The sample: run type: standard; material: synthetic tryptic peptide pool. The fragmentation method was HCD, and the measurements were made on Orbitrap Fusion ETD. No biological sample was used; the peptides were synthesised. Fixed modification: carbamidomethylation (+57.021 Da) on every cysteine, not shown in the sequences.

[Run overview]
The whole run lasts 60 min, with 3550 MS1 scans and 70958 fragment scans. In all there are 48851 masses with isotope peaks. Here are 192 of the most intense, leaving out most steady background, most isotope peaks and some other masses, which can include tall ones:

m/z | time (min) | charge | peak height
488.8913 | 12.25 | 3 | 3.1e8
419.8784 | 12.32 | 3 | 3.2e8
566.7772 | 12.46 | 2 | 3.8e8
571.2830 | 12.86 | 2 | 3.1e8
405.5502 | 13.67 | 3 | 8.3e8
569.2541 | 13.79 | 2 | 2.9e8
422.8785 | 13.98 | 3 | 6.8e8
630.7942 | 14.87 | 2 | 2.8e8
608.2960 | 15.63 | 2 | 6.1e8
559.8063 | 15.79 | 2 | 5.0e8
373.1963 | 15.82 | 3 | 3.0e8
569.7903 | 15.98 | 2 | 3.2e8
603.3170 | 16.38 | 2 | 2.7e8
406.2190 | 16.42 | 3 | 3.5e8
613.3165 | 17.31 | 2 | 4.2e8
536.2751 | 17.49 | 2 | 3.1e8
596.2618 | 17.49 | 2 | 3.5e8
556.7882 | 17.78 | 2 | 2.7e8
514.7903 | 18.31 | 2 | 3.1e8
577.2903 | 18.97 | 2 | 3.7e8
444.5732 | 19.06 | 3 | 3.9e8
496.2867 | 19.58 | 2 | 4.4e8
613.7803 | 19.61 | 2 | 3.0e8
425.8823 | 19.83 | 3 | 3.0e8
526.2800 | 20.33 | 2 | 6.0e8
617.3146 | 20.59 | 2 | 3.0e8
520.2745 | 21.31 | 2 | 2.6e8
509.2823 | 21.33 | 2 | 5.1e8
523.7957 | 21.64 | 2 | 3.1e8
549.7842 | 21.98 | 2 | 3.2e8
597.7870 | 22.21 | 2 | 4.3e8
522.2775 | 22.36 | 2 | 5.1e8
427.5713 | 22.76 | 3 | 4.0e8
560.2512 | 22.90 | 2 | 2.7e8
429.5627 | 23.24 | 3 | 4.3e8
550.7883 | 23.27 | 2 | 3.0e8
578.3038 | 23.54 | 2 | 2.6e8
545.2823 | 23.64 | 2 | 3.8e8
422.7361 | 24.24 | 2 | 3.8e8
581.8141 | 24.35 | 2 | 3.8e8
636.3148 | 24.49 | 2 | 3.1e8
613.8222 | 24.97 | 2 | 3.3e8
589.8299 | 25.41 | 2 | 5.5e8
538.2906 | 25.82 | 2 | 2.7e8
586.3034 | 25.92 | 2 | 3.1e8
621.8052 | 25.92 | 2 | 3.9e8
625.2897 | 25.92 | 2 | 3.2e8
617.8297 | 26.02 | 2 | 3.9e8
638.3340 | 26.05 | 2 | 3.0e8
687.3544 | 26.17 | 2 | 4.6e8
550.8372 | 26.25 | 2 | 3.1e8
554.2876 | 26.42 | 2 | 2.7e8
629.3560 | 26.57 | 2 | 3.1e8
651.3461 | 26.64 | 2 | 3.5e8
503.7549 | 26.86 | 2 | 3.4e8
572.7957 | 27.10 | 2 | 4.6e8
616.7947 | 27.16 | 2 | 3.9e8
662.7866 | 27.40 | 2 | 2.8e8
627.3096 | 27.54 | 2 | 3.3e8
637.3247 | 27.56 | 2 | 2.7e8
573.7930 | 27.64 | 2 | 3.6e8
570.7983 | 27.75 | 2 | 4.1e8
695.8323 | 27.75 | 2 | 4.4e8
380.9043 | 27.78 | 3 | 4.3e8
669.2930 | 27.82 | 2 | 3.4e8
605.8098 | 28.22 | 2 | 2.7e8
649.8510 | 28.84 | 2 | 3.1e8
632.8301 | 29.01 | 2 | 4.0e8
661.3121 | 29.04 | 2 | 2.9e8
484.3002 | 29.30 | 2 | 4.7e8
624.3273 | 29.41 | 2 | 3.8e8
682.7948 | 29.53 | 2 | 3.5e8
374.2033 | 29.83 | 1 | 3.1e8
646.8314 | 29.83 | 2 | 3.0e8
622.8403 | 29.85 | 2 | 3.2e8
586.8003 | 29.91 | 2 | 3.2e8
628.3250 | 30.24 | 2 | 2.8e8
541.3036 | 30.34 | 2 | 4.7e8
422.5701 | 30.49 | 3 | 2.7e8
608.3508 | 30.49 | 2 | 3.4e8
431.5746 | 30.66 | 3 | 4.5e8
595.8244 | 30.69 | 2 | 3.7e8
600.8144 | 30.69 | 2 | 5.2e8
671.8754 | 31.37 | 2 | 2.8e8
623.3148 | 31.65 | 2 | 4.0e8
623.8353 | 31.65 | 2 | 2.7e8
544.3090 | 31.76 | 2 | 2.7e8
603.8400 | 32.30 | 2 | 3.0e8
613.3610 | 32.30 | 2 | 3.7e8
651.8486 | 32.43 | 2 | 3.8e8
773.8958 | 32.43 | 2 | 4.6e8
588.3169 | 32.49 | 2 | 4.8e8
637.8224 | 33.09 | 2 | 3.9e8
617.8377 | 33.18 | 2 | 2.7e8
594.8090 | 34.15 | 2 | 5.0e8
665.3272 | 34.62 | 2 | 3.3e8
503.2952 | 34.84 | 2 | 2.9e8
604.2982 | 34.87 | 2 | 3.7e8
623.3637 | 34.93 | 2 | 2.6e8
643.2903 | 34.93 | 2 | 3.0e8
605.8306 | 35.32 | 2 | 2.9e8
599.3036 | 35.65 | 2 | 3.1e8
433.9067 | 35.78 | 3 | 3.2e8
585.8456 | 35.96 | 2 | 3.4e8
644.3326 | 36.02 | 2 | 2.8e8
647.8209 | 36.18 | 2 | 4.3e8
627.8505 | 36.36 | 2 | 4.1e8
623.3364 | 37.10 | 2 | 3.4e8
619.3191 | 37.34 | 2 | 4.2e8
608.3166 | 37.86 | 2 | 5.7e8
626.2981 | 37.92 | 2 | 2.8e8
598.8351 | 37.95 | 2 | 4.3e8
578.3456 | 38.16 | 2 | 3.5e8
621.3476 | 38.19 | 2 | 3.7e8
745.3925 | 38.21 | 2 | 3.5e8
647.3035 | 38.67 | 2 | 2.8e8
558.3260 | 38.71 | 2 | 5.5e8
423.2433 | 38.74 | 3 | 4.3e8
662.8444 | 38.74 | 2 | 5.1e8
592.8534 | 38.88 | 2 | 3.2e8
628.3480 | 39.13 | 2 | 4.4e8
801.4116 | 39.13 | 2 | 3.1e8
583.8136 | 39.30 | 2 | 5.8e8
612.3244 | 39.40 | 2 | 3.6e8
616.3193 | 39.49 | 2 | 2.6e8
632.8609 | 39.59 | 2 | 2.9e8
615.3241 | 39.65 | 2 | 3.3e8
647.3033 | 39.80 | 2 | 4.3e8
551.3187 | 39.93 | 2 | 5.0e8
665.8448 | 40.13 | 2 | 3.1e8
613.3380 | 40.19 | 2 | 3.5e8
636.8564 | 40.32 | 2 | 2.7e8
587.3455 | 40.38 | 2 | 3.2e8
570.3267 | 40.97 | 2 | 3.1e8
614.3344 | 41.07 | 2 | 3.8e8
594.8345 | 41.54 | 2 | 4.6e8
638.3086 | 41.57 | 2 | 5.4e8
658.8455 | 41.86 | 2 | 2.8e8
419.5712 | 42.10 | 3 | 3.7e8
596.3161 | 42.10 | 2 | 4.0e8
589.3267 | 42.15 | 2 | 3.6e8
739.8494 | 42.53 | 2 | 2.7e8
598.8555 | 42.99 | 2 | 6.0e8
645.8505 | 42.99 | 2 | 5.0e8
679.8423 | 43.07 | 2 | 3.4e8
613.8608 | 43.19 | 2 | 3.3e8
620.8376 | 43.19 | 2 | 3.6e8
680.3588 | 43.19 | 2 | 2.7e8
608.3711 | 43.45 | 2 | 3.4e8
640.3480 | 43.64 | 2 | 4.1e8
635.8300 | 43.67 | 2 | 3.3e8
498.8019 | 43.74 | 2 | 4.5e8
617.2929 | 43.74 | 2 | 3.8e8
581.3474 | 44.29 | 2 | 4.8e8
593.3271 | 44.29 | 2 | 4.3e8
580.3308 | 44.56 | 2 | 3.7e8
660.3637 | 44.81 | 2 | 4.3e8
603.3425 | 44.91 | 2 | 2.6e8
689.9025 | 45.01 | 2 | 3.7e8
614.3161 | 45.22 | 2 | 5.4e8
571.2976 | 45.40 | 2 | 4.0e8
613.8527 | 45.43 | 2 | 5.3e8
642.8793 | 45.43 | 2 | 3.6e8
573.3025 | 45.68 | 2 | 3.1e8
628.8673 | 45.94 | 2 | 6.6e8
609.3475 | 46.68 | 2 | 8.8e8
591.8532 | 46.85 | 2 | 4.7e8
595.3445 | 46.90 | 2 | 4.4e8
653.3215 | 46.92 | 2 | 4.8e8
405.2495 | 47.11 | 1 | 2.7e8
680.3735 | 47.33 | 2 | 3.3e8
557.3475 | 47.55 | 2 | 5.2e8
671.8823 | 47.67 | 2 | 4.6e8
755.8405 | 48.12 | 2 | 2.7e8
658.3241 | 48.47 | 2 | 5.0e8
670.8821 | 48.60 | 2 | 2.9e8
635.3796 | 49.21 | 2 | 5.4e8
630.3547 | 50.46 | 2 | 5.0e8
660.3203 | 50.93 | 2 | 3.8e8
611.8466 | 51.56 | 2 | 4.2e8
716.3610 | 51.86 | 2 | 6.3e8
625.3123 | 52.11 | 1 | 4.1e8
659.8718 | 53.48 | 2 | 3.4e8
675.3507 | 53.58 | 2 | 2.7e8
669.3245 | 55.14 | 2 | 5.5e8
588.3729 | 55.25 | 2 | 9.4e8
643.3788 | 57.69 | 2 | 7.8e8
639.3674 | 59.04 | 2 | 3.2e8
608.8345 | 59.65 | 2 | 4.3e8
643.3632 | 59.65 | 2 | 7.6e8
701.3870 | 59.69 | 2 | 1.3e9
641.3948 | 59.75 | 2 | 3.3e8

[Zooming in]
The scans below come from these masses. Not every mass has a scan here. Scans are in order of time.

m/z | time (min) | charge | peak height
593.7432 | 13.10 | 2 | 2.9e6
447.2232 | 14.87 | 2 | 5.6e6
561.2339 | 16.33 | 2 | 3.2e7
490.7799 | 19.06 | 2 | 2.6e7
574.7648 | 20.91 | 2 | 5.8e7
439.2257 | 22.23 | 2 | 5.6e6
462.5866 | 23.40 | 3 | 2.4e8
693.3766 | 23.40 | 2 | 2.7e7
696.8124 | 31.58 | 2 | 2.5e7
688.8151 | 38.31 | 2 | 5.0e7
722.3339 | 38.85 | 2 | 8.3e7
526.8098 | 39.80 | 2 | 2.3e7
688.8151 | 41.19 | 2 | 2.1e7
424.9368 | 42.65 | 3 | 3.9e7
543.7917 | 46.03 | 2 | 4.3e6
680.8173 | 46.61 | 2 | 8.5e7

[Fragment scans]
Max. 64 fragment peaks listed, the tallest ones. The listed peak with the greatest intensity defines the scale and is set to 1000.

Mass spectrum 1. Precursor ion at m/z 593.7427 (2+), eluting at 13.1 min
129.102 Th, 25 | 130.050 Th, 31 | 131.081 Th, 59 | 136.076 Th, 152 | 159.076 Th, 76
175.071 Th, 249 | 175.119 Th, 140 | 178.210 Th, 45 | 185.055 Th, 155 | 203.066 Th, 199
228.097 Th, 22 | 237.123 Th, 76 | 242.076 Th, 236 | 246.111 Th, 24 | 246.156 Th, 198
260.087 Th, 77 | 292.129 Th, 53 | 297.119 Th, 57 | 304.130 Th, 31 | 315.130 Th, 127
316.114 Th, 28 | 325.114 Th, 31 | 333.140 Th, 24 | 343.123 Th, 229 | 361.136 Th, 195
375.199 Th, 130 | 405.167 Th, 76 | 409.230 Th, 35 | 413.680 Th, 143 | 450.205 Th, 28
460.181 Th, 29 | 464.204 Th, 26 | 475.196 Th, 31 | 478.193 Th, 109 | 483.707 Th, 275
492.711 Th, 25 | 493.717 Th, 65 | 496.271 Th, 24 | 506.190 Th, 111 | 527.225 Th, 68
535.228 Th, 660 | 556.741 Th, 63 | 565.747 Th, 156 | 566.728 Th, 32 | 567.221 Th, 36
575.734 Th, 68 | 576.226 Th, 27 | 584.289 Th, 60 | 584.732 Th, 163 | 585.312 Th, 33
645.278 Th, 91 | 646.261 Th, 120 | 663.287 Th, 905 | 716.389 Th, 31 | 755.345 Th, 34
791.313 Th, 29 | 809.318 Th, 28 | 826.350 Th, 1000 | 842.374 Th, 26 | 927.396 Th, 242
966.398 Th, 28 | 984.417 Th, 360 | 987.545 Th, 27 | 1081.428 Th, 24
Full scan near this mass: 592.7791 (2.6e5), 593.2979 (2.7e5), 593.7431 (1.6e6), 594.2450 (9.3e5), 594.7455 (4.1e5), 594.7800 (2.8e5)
Hits: {"DSGTYQCEAR": "99%"}
Interpreted peaks:
131.081  internal-GT-28
136.076  immonium Y
159.076  internal-GT
175.071  a2
175.119  y1
185.055  b2-18
203.066  b2
228.097  internal-SGT-18
242.076  b3-18
246.111  internal-SGT
246.156  y2
260.087  b3
292.129  internal-YQ
333.140  a4
343.123  b4-18
361.136  b4
375.199  y3
405.167  y6-17^2
413.680  y6^2
450.205  internal-GTYQ
464.204  y7^2
483.707  y8-18^2
492.711  y8^2
506.190  b5-18
527.225  y9-18^2
535.228  y4
584.732  precursor-18^2
645.278  y5-18
646.261  y5-17
663.287  y5
809.318  y6-17
826.350  y6
927.396  y7
984.417  y8

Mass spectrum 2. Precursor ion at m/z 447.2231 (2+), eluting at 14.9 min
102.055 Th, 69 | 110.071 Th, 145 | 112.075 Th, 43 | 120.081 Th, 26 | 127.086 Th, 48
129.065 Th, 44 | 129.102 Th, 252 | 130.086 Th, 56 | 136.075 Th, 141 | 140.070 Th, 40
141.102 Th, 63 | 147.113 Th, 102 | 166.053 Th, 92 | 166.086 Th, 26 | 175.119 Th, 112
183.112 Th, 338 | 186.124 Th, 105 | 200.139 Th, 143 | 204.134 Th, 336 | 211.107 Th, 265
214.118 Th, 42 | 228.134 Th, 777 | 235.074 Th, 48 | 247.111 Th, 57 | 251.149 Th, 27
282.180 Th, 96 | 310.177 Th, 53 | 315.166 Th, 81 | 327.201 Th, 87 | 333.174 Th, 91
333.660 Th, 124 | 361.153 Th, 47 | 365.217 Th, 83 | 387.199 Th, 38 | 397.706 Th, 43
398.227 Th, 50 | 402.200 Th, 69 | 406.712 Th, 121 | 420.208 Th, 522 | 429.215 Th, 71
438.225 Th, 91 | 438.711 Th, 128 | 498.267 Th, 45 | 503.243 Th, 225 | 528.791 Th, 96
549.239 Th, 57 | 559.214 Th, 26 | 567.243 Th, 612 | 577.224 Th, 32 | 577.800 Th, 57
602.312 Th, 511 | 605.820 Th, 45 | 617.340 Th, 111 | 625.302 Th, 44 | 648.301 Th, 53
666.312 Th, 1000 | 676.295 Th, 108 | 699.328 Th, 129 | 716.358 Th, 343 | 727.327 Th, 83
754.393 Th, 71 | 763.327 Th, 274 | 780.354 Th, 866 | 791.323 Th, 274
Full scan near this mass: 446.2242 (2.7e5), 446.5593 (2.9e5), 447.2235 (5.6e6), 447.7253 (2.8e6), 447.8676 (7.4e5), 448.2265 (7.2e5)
Hits: {"LNVM(+15.99)SEGK": "99%"}
Interpreted peaks:
102.055  immonium E
129.102  y1-18
130.086  y1-17
147.113  y1
186.124  y2-18
200.139  a2
204.134  y2
211.107  b2-17
214.118  internal-NV
228.134  b2
235.074  internal-M(+15.99)S
247.111  internal-VM(+15.99)
310.177  b3-17
315.166  y3-18
327.201  b3
333.174  y3
333.660  y6^2
361.153  internal-NVM(+15.99)
402.200  y4-18
420.208  y4
438.711  precursor-17^2
503.243  y5-64
567.243  y5
602.312  y6-64
648.301  y6-18
666.312  y6
716.358  y7-64
763.327  y7-17
780.354  y7

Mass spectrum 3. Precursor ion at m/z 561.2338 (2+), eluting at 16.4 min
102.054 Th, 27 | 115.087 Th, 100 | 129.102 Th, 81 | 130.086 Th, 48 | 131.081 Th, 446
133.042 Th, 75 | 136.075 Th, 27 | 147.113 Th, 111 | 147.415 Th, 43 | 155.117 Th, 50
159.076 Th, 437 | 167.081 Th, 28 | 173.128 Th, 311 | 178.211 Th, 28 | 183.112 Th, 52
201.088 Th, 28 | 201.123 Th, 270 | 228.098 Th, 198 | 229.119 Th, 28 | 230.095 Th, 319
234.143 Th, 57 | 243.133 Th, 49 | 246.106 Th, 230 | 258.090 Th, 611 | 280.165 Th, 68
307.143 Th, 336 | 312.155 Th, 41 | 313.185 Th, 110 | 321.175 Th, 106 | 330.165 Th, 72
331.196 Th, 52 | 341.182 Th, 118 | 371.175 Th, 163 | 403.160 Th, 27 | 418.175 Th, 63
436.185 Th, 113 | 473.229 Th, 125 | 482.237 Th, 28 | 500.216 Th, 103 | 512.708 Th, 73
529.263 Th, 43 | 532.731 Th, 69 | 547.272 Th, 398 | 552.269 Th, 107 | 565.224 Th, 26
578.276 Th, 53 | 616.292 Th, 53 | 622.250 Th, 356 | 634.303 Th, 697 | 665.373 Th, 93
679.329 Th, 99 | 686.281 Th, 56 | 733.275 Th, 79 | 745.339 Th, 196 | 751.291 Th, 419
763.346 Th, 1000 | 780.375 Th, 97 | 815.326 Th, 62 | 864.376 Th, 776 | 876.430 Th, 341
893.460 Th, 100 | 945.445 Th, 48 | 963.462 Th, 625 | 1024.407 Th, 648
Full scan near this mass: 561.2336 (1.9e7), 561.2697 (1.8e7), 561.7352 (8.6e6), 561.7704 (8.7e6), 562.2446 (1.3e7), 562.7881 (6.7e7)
Hits: {"PCLEGEECK": "99%"}
Interpreted peaks:
102.054  immonium E
129.102  y1-18
130.086  y1-17
133.042  immonium C(cam)
147.113  y1
230.095  a2
258.090  b2
307.143  y2
371.175  b3
403.160  internal-CLE
418.175  y3-18
436.185  y3
500.216  b4
512.708  y8^2
565.224  y4
622.250  y5
686.281  b6
733.275  y6-18
751.291  y6
815.326  b7
864.376  y7
1024.407  y8

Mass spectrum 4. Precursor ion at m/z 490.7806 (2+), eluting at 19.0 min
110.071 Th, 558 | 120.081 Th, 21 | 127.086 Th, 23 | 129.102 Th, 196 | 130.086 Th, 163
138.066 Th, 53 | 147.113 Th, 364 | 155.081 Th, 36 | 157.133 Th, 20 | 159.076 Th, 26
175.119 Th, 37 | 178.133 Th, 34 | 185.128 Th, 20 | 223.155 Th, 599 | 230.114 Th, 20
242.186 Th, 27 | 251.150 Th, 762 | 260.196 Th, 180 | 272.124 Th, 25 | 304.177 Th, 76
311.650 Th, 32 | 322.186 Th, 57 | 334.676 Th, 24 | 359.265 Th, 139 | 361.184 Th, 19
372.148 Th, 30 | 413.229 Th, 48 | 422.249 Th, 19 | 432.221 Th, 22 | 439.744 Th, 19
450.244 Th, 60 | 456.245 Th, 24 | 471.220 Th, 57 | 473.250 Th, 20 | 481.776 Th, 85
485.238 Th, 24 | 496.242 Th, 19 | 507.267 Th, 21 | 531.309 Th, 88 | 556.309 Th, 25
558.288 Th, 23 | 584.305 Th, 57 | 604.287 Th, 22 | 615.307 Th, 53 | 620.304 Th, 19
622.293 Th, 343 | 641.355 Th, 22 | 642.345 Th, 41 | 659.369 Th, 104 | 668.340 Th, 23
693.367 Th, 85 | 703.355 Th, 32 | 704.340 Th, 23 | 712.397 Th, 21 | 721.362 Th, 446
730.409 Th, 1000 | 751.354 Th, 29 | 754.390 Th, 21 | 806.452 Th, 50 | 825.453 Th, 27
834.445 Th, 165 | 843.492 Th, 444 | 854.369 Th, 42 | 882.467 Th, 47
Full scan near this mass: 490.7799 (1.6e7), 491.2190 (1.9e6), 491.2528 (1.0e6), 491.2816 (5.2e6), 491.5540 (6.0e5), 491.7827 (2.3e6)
Hits: {"HLAQGDVLK": "99%"}
Interpreted peaks:
110.071  immonium H
129.102  y1-18
130.086  y1-17
147.113  y1
157.133  internal-LA-28
185.128  internal-LA
223.155  a2
242.186  y2-18
251.150  b2
260.196  y2
272.124  internal-GDV
304.177  b3-18
311.650  b6^2
322.186  b3
359.265  y3
361.184  b7^2
372.148  internal-AQGD
422.249  y8^2
450.244  b4
481.776  precursor-18^2
507.267  b5
531.309  y5
604.287  b6-18
622.293  b6
641.355  y6-18
642.345  y6-17
659.369  y6
693.367  a7
703.355  b7-18
704.340  b7-17
712.397  y7-18
721.362  b7
730.409  y7
806.452  a8
834.445  b8
843.492  y8

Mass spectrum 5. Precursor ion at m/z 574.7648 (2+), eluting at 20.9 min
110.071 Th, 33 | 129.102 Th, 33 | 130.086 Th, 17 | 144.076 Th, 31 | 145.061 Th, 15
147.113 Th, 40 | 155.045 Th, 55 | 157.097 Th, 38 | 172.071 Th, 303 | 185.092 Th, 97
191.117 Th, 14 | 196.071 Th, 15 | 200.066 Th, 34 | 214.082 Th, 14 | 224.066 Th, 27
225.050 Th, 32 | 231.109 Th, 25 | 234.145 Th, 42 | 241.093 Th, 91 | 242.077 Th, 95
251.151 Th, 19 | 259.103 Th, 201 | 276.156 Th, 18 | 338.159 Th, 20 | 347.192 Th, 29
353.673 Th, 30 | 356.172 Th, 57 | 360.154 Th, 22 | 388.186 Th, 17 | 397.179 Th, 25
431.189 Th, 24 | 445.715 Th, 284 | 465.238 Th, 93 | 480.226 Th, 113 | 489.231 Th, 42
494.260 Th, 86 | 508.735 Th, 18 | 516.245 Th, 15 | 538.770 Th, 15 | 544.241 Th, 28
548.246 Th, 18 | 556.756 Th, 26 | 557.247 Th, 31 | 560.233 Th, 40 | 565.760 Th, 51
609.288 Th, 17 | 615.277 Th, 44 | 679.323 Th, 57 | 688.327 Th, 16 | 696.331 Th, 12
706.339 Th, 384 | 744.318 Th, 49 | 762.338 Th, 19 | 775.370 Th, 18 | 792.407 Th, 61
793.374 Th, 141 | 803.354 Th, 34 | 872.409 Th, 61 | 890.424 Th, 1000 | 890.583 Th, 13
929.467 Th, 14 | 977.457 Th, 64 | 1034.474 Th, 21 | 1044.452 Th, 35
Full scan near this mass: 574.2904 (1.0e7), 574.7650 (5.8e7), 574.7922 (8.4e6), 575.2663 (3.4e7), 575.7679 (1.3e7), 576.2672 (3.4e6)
Hits: {"NGSPSPDFAEK": "99%"}
Interpreted peaks:
129.102  y1-18
130.086  y1-17
144.076  a2
145.061  internal-GS
147.113  y1
155.045  b2-17
157.097  internal-SP-28
172.071  b2
185.092  internal-SP
231.109  a3
241.093  b3-18
242.077  b3-17
259.103  b3
276.156  y2
347.192  y3
353.673  y6^2
360.154  internal-PDF
388.186  y7-18^2
431.189  internal-PDFA
445.715  y8^2
480.226  y9-18^2
489.231  y9^2
494.260  y4
508.735  y10-18^2
544.241  internal-PSPDF
560.233  internal-PDFAE
565.760  precursor-18^2
609.288  y5
615.277  internal-PSPDFA
688.327  y6-18
706.339  y6
793.374  y7
872.409  y8-18
890.424  y8
977.457  y9
1034.474  y10

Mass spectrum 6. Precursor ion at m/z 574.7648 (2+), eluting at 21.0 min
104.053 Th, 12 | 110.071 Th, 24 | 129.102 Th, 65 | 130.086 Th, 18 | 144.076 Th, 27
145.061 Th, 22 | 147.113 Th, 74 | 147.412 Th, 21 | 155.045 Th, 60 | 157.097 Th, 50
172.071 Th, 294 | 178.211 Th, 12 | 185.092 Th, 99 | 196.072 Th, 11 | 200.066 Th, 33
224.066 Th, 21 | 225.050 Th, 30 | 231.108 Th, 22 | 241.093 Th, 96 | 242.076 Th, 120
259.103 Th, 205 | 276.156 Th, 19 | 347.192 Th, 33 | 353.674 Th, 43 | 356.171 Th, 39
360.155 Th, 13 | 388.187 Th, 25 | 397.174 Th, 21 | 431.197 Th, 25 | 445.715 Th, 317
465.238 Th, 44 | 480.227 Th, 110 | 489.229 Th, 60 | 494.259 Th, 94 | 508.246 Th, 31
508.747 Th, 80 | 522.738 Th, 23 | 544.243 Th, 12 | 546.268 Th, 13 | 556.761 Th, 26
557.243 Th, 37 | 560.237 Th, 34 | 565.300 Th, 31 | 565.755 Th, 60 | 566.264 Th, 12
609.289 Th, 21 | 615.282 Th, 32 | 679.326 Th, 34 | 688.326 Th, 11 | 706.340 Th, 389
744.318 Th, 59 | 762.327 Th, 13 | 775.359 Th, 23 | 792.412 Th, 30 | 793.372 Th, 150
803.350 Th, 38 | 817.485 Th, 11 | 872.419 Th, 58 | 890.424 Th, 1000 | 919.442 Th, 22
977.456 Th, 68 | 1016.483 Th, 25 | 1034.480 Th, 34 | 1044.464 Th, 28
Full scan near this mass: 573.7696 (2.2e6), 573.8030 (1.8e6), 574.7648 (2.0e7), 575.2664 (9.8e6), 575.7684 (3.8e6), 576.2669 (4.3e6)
The same precursor as scan 5 and at about the same time. The peaks in common include that scan's y6, y6^2, y7, y8, y8^2, y9, y9^2 and y10.
Hits: {"NGSPSPDFAEK": "99%"}
Interpreted peaks:
129.102  y1-18
130.086  y1-17
144.076  a2
145.061  internal-GS
147.113  y1
155.045  b2-17
157.097  internal-SP-28
172.071  b2
185.092  internal-SP
231.108  a3
241.093  b3-18
242.076  b3-17
259.103  b3
276.156  y2
347.192  y3
353.674  y6^2
360.155  internal-PDF
388.187  y7-18^2
397.174  internal-PSPD
431.197  internal-PDFA
445.715  y8^2
480.227  y9-18^2
489.229  y9^2
494.259  y4
544.243  internal-PSPDF
560.237  internal-PDFAE
565.755  precursor-18^2
566.264  precursor-18^2 M+1
609.289  y5
615.282  internal-PSPDFA
688.326  y6-18
706.340  y6
775.359  y7-18
793.372  y7
872.419  y8-18
890.424  y8
977.456  y9
1034.480  y10

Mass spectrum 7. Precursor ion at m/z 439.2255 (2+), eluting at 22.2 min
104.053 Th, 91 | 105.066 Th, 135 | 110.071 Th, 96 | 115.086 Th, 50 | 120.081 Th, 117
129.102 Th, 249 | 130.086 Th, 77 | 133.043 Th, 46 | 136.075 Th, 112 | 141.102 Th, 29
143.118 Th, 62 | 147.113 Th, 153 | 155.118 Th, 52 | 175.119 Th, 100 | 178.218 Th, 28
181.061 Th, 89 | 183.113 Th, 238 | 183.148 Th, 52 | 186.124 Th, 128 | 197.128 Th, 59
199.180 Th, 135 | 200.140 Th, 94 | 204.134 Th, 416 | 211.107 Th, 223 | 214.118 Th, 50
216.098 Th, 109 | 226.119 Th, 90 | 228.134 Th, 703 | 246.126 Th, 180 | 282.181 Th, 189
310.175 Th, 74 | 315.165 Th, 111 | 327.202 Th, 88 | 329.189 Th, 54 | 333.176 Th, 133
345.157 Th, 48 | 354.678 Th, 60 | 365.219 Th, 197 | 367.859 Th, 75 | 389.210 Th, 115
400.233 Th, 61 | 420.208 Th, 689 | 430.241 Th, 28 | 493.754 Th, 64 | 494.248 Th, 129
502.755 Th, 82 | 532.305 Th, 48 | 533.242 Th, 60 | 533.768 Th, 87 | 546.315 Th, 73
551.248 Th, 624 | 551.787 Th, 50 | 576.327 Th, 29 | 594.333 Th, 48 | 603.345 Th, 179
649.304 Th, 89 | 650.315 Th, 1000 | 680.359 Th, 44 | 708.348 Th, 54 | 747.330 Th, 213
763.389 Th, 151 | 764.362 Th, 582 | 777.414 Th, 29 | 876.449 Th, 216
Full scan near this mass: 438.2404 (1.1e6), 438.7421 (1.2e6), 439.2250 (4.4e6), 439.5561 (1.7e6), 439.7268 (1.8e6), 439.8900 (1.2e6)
Compared with scan 2, the neutral mass is about 16.00 Da lighter. Shared peaks include that scan's b2, b3, y1, y2, y3 and y4. Moved by the same mass: scan 2's y5 to 551.248, y6 to 650.315, y7 to 764.362.
Hits: {"LNVMSEGK": "99%"}
Interpreted peaks:
104.053  immonium M
129.102  y1-18
130.086  y1-17
147.113  y1
186.124  y2-18
200.140  a2
204.134  y2
211.107  b2-17
214.118  internal-NV
228.134  b2
310.175  b3-17
315.165  y3-18
327.202  b3
333.176  y3
345.157  internal-NVM
420.208  y4
533.242  y5-18
551.248  y5
650.315  y6
747.330  y7-17
764.362  y7

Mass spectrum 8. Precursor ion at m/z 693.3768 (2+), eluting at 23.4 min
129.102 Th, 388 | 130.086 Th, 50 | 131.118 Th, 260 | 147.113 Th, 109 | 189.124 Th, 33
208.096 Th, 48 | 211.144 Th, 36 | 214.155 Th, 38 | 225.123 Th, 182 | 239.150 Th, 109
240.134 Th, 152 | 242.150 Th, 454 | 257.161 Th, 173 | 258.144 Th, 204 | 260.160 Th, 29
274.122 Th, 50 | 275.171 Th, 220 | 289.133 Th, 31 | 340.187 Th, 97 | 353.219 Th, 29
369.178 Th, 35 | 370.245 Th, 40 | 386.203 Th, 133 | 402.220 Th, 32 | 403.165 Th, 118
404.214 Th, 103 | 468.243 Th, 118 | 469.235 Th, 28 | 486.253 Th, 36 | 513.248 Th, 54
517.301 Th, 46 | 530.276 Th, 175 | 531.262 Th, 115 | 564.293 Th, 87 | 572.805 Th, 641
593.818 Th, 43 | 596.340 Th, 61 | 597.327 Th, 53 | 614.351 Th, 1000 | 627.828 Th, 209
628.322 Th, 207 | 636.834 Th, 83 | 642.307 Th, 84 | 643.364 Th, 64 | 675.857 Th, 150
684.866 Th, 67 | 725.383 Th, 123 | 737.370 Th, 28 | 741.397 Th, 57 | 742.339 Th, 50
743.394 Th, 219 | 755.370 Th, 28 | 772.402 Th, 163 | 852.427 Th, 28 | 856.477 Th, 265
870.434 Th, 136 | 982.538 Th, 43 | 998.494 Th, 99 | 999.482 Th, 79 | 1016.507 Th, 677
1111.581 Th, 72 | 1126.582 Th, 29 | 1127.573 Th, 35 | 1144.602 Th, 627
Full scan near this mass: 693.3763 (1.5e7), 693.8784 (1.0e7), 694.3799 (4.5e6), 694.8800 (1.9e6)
Hits: {"LQKCLEPLEQK": "99%"}
Interpreted peaks:
129.102  y1-18
130.086  y1-17
147.113  y1
211.144  internal-PL
214.155  a2
225.123  b2-17
242.150  b2
257.161  y2-18
258.144  y2-17
274.122  internal-CL
275.171  y2
289.133  internal-KC
340.187  internal-LEP
353.219  b3-17
370.245  b3
386.203  y3-18
402.220  internal-KCL
403.165  internal-CLE
404.214  y3
468.243  internal-PLEQ
469.235  internal-EPLE
513.248  b4-17
517.301  y4
530.276  b4
531.262  internal-KCLE
564.293  y9-17^2
572.805  y9^2
596.340  y5-18
597.327  y5-17
614.351  y5
627.828  y10-18^2
628.322  y10-17^2
636.834  y10^2
643.364  b5
684.866  precursor-17^2
725.383  y6-18
743.394  y6
755.370  b6-17
772.402  b6
852.427  b7-17
856.477  y7
982.538  b8
998.494  y8-18
999.482  y8-17
1016.507  y8
1111.581  b9
1126.582  y9-18
1127.573  y9-17
1144.602  y9

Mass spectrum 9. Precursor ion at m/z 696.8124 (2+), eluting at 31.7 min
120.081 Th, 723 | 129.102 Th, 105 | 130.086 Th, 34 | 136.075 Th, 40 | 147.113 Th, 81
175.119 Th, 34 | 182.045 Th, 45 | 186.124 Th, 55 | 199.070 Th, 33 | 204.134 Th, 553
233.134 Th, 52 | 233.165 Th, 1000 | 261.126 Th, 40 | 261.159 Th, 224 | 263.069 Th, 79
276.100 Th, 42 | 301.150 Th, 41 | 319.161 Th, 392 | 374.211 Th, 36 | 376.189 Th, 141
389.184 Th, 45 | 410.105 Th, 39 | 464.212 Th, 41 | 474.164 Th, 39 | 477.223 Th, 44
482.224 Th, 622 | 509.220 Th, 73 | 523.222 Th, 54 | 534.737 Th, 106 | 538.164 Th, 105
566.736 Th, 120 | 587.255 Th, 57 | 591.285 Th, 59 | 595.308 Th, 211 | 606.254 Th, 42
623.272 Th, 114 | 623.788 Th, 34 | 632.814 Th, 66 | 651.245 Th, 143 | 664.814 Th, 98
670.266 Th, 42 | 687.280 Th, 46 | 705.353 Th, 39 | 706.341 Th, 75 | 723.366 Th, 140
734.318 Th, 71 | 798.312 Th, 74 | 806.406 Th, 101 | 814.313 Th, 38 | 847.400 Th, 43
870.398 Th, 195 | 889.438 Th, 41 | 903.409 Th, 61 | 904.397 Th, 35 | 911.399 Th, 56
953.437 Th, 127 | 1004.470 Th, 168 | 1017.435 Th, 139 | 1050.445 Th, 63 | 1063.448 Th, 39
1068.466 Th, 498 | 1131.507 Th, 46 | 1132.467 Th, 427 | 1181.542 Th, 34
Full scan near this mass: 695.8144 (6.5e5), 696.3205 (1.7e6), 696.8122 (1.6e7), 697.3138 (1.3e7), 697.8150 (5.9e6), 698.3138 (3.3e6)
Hits: {"FLDM(+15.99)M(+15.99)QIYDGK": "99%"}
Interpreted peaks:
120.081  immonium F
129.102  y1-18
130.086  y1-17
136.075  immonium Y
147.113  y1
186.124  y2-18
204.134  y2
233.165  a2
261.159  b2
263.069  internal-DM(+15.99)
276.100  internal-M(+15.99)Q
301.150  y3-18
319.161  y3
376.189  b3
389.184  internal-M(+15.99)QI
410.105  internal-DM(+15.99)M(+15.99)
464.212  y4-18
477.223  y8-64^2
482.224  y4
509.220  y8^2
523.222  b4
534.737  y9-64^2
538.164  internal-DM(+15.99)M(+15.99)Q
566.736  y9^2
591.285  y10-64^2
595.308  y5
606.254  b5-64
623.272  y10^2
664.814  precursor-64^2
705.353  y6-18
706.341  y6-17
723.366  y6
734.318  b6-64
798.312  b6
806.406  y7-64
847.400  b7-64
870.398  y7
911.399  b7
953.437  y8-64
1017.435  y8
1068.466  y9-64
1132.467  y9
1181.542  y10-64

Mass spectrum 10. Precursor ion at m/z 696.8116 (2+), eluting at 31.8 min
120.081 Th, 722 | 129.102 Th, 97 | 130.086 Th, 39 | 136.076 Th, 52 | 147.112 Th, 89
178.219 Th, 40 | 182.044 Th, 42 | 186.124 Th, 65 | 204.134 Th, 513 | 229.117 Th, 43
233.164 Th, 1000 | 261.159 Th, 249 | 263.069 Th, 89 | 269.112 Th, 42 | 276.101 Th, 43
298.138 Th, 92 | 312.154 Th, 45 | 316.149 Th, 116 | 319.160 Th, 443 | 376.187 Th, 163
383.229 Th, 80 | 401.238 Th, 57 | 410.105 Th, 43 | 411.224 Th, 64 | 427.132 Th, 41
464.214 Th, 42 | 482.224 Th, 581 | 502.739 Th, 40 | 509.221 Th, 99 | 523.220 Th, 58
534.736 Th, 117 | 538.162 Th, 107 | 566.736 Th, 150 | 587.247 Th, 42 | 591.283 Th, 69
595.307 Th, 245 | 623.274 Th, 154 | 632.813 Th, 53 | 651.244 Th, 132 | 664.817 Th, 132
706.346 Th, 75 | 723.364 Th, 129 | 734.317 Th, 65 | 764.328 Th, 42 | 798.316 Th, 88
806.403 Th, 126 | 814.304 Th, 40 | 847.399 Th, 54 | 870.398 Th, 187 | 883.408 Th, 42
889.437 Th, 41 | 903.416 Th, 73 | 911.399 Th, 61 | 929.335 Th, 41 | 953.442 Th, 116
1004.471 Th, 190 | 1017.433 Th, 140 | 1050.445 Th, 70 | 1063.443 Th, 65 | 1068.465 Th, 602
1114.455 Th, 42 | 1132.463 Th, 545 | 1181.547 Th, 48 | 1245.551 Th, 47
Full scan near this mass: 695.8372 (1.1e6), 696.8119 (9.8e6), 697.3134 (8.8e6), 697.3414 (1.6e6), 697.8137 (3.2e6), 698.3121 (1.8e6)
Same precursor as scan 9 and at about the same time. The peaks in common include scan 9's y5, y6, y7, y8, y8^2, y9, y9^2 and y10^2.
Hits: {"FLDM(+15.99)M(+15.99)QIYDGK": "99%"}
Interpreted peaks:
120.081  immonium F
129.102  y1-18
130.086  y1-17
136.076  immonium Y
147.112  y1
186.124  y2-18
204.134  y2
229.117  internal-LD
233.164  a2
261.159  b2
263.069  internal-DM(+15.99)
276.101  internal-M(+15.99)Q
319.160  y3
376.187  b3
410.105  internal-DM(+15.99)M(+15.99)
464.214  y4-18
482.224  y4
509.221  y8^2
523.220  b4
534.736  y9-64^2
538.162  internal-DM(+15.99)M(+15.99)Q
566.736  y9^2
591.283  y10-64^2
595.307  y5
623.274  y10^2
664.817  precursor-64^2
706.346  y6-17
723.364  y6
734.317  b6-64
798.316  b6
806.403  y7-64
847.399  b7-64
870.398  y7
883.408  a7
911.399  b7
953.442  y8-64
1017.433  y8
1068.465  y9-64
1114.455  y9-18
1132.463  y9
1181.547  y10-64
1245.551  y10

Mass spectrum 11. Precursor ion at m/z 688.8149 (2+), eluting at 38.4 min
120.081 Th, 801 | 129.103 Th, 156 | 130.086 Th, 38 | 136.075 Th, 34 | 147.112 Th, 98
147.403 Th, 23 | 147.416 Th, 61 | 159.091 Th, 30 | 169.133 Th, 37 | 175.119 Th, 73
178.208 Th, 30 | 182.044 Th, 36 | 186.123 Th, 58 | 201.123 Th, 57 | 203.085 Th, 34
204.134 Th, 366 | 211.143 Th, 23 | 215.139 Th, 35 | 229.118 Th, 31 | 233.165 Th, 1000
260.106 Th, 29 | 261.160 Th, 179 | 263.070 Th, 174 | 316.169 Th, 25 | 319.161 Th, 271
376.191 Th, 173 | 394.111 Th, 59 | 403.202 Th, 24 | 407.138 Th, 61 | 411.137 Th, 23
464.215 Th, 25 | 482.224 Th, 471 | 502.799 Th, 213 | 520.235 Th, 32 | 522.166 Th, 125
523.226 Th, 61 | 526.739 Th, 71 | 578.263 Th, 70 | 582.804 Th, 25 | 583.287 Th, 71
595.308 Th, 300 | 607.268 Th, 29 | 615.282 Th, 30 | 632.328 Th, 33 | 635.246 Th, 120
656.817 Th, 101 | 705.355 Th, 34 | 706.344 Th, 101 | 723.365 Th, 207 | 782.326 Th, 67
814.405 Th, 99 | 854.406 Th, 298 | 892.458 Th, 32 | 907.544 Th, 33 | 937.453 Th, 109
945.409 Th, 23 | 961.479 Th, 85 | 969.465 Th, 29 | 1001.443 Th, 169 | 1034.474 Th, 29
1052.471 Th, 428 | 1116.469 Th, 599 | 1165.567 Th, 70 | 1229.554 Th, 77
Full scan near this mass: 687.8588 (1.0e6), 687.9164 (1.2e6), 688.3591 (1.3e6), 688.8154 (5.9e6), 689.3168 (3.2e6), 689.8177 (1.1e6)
Relative to scan 10, the neutral mass is about 15.99 Da lighter. The peaks in common include scan 10's b2, b4, y1, y2, y3, y4, y5 and y6. Shifted by that mass: that scan's b6 to 782.326, y7 to 854.406, y8 to 1001.443, y9 to 1116.469, y10 to 1229.554.
Hits: {"FLDM(+15.99)MQIYDGK": "99%"}
Interpreted peaks:
120.081  immonium F
129.103  y1-18
130.086  y1-17
136.075  immonium Y
147.112  y1
186.123  y2-18
201.123  internal-LD-28
204.134  y2
229.118  internal-LD
233.165  a2
260.106  internal-MQ
261.160  b2
263.070  internal-DM(+15.99)
319.161  y3
394.111  internal-DM(+15.99)M
407.138  internal-M(+15.99)MQ
464.215  y4-18
482.224  y4
520.235  internal-QIYD
522.166  internal-DM(+15.99)MQ
523.226  b4
583.287  y10-64^2
595.308  y5
615.282  y10^2
656.817  precursor-64^2
705.355  y6-18
706.344  y6-17
723.365  y6
782.326  b6
854.406  y7
937.453  y8-64
1001.443  y8
1052.471  y9-64
1116.469  y9
1165.567  y10-64
1229.554  y10

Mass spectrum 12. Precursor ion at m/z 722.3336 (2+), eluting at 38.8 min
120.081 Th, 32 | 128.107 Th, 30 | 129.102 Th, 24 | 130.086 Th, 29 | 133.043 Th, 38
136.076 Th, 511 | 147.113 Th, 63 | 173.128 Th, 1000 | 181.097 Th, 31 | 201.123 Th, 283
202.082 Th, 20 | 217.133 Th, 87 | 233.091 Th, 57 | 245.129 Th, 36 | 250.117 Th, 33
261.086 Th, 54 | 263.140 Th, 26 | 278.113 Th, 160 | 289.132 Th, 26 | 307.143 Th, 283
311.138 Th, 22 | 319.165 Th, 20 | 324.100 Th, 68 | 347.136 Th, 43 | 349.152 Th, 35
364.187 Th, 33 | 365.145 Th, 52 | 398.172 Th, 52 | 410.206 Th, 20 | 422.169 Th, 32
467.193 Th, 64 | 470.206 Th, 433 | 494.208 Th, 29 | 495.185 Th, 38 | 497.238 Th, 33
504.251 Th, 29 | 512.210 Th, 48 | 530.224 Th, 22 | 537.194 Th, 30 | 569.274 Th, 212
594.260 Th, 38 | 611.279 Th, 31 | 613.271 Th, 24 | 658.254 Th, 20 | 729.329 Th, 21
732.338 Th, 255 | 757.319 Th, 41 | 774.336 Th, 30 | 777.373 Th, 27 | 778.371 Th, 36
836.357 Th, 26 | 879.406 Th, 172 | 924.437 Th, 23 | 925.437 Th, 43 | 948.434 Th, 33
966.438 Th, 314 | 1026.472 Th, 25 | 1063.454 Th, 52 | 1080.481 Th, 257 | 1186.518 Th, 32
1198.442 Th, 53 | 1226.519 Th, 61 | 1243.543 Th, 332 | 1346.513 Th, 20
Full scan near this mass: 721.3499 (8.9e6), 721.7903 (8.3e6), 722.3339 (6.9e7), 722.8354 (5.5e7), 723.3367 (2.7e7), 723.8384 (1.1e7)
Hits: {"SIYNSFYVYCK": "99%"}
Interpreted peaks:
120.081  immonium F
129.102  y1-18
130.086  y1-17
133.043  immonium C(cam)
136.076  immonium Y
147.113  y1
173.128  a2
201.123  b2
202.082  internal-NS
250.117  internal-YN-28
263.140  internal-YV
278.113  internal-YN
289.132  y2-18
307.143  y2
311.138  internal-FY
324.100  internal-YC
347.136  internal-YNS-18
349.152  internal-NSF
364.187  b3
365.145  internal-YNS
398.172  internal-SFY
410.206  internal-FYV
470.206  y3
497.238  internal-SFYV
512.210  internal-YNSF
569.274  y4
613.271  y9-18^2
732.338  y5
879.406  y6
948.434  y7-18
966.438  y7
1063.454  y8-17
1080.481  y8
1226.519  y9-17
1243.543  y9

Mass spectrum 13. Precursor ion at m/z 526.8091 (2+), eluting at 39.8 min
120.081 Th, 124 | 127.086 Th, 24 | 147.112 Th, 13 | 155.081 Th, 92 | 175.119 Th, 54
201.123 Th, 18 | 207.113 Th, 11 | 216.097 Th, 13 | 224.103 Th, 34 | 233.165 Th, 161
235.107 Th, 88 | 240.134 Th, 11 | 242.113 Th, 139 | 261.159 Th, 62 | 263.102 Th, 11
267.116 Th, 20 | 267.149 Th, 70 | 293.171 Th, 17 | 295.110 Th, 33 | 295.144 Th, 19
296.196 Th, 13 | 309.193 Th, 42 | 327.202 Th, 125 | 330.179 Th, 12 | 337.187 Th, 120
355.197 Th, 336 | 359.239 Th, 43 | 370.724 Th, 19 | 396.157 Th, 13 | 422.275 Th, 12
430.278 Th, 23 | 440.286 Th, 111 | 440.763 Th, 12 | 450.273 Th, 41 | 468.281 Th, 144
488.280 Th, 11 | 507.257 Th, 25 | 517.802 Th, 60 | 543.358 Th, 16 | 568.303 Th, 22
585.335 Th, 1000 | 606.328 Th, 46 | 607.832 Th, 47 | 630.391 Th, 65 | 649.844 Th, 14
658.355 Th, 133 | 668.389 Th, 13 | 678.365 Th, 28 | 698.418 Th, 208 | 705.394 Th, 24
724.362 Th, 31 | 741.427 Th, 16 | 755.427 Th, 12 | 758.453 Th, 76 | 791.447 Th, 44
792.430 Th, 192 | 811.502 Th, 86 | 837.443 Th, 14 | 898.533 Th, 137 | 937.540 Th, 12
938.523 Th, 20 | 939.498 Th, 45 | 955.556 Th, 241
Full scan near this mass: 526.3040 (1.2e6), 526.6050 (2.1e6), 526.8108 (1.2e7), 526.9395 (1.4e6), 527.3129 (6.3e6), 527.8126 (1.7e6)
Hits: {"PGSLIPEALR": "99%"}
Interpreted peaks:
127.086  a2
155.081  b2
175.119  y1
201.123  internal-SL
224.103  b3-18
242.113  b3
293.171  y5^2
327.202  a4
337.187  b4-18
355.197  b4
359.239  y3
440.286  a5
440.763  y8-18^2
450.273  b5-18
468.281  b5
488.280  y4
517.802  precursor-18^2
568.303  y5-17
585.335  y5
698.418  y6
811.502  y7
898.533  y8
937.540  y9-18
938.523  y9-17
955.556  y9

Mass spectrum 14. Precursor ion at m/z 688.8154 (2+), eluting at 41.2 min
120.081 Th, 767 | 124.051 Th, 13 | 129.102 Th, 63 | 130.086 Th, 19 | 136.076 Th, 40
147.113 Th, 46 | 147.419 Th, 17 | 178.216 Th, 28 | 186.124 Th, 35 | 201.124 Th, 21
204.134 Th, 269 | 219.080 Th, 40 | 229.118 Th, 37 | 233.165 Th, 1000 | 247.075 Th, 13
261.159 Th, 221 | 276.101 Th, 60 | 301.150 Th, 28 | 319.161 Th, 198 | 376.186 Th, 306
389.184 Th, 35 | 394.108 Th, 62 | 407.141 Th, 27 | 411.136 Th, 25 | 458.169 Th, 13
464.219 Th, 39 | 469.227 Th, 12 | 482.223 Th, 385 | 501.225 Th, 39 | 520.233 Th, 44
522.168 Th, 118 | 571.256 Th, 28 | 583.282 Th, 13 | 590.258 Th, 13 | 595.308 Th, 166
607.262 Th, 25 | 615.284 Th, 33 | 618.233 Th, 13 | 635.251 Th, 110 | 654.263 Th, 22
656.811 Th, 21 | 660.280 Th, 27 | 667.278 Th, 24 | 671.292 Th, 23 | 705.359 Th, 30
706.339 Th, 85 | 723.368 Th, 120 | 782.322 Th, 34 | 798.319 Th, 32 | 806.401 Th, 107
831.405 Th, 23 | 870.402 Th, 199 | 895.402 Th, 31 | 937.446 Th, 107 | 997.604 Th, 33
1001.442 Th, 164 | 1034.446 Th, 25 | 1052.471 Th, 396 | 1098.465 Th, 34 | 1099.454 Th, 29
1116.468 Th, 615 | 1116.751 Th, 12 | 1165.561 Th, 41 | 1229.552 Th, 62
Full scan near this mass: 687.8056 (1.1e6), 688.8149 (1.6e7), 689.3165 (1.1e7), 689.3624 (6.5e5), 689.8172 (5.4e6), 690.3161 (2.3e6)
Same precursor as scan 11, but 3 min later. A modification may sit on another residue here, which would move the fragments between the two sites. Shared peaks include scan 11's y3, y4, y5, y6, y8, y9, y10 and y10^2.
Hits: {"FLDMM(+15.99)QIYDGK": "98%"}
Interpreted peaks:
120.081  immonium F
129.102  y1-18
130.086  y1-17
136.076  immonium Y
147.113  y1
186.124  y2-18
201.124  internal-LD-28
204.134  y2
219.080  internal-DM-28
229.118  internal-LD
233.165  a2
247.075  internal-DM
261.159  b2
276.101  internal-M(+15.99)Q
301.150  y3-18
319.161  y3
376.186  b3
389.184  internal-M(+15.99)QI
394.108  internal-DMM(+15.99)
407.141  internal-MM(+15.99)Q
464.219  y4-18
469.227  y8-64^2
482.223  y4
501.225  y8^2
520.233  internal-MM(+15.99)QI
522.168  internal-DMM(+15.99)Q
583.282  y10-64^2
590.258  b5-64
595.308  y5
615.284  y10^2
654.263  b5
656.811  precursor-64^2
705.359  y6-18
706.339  y6-17
723.368  y6
782.322  b6
806.401  y7-64
831.405  b7-64
870.402  y7
895.402  b7
937.446  y8-64
1001.442  y8
1052.471  y9-64
1098.465  y9-18
1099.454  y9-18 M+1
1116.468  y9
1165.561  y10-64
1229.552  y10

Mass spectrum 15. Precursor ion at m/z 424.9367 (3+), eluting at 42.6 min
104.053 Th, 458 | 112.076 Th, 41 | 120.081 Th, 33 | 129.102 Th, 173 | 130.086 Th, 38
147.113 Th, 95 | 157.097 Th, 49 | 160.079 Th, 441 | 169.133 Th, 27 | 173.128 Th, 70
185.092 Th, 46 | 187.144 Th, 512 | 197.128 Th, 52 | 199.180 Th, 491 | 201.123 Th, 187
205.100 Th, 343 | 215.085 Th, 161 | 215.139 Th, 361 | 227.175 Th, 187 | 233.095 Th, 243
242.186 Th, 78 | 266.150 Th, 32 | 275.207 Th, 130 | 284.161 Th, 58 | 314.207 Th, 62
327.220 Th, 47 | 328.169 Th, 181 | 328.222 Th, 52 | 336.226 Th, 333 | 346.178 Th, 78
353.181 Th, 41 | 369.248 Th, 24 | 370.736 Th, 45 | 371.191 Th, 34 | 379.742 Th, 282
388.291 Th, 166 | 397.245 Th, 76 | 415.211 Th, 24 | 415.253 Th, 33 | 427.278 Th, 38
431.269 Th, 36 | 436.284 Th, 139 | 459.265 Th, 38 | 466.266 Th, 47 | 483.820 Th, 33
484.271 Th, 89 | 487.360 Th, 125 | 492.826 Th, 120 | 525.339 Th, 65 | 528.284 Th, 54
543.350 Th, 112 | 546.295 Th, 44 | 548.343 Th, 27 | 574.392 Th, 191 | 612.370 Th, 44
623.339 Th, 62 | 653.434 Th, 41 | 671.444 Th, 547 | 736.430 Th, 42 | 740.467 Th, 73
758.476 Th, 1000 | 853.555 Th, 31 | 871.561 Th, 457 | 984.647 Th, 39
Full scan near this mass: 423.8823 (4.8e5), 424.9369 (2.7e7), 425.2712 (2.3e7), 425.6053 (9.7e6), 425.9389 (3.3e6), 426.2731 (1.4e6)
Hits: {"SVTLLEAKGKVK": "60%", "LILDLSMKVLK": "15%", "none of these": "25%"}
Interpreted peaks (best match):
129.102  y1-18
130.086  y1-17
147.113  y1

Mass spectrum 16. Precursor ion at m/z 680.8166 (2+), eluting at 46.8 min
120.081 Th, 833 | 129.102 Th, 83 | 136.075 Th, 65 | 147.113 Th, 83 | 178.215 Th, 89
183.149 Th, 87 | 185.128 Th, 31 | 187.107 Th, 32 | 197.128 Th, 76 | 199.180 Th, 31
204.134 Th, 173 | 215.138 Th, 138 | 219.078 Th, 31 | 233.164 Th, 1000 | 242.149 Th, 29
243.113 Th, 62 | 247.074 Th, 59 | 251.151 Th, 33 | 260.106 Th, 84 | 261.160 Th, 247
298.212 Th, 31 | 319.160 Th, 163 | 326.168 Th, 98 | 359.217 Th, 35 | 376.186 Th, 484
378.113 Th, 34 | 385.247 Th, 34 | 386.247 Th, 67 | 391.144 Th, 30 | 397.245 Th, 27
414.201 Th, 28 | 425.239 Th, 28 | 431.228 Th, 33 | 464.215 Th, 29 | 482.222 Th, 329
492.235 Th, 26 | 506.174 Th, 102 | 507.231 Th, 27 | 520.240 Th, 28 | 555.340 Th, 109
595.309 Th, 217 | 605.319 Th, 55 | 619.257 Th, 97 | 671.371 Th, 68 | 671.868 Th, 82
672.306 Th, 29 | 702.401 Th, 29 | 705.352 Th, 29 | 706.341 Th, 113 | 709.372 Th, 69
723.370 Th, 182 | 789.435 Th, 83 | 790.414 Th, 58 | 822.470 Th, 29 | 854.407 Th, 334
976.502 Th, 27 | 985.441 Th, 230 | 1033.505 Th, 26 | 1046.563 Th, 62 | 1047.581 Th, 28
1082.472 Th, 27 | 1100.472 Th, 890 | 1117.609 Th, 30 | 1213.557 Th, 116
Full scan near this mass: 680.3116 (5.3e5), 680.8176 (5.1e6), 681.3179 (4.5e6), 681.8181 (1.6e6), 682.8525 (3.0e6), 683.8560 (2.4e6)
Against scan 11, this peptide measures about 16.00 Da lighter. Shared peaks include scan 11's b2, y1, y2, y3, y4, y5, y6 and y7. Shifted by that mass: that scan's b4 to 507.231, y8 to 985.441, y9 to 1100.472, y10 to 1213.557.
Hits: {"FLDMMQIYDGK": "99%"}
Interpreted peaks:
120.081  immonium F
129.102  y1-18
136.075  immonium Y
147.113  y1
187.107  y2-17
204.134  y2
219.078  internal-DM-28
233.164  a2
242.149  internal-QI
247.074  internal-DM
260.106  internal-MQ
261.160  b2
319.160  y3
376.186  b3
378.113  internal-DMM
391.144  internal-MMQ
464.215  y4-18
482.222  y4
506.174  internal-DMMQ
507.231  b4
520.240  internal-QIYD
595.309  y5
672.306  precursor-17^2
705.352  y6-18
706.341  y6-17
723.370  y6
854.407  y7
985.441  y8
1082.472  y9-18
1100.472  y9
1213.557  y10

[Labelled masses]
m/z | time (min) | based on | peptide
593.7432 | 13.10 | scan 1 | DSGTYQCEAR
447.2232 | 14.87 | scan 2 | LNVM(+15.99)SEGK
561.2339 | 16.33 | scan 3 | PCLEGEECK
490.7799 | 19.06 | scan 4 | HLAQGDVLK
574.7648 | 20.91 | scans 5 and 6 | NGSPSPDFAEK
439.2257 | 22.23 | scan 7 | LNVMSEGK
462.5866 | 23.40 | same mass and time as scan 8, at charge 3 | LQKCLEPLEQK
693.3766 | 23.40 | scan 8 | LQKCLEPLEQK
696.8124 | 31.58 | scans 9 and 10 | FLDM(+15.99)M(+15.99)QIYDGK
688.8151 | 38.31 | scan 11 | FLDM(+15.99)MQIYDGK
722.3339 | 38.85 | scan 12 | SIYNSFYVYCK
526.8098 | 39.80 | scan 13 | PGSLIPEALR
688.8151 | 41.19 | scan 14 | FLDMM(+15.99)QIYDGK
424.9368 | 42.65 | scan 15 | SVTLLEAKGKVK (uncertain)
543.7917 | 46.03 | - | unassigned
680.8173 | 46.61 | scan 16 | FLDMMQIYDGK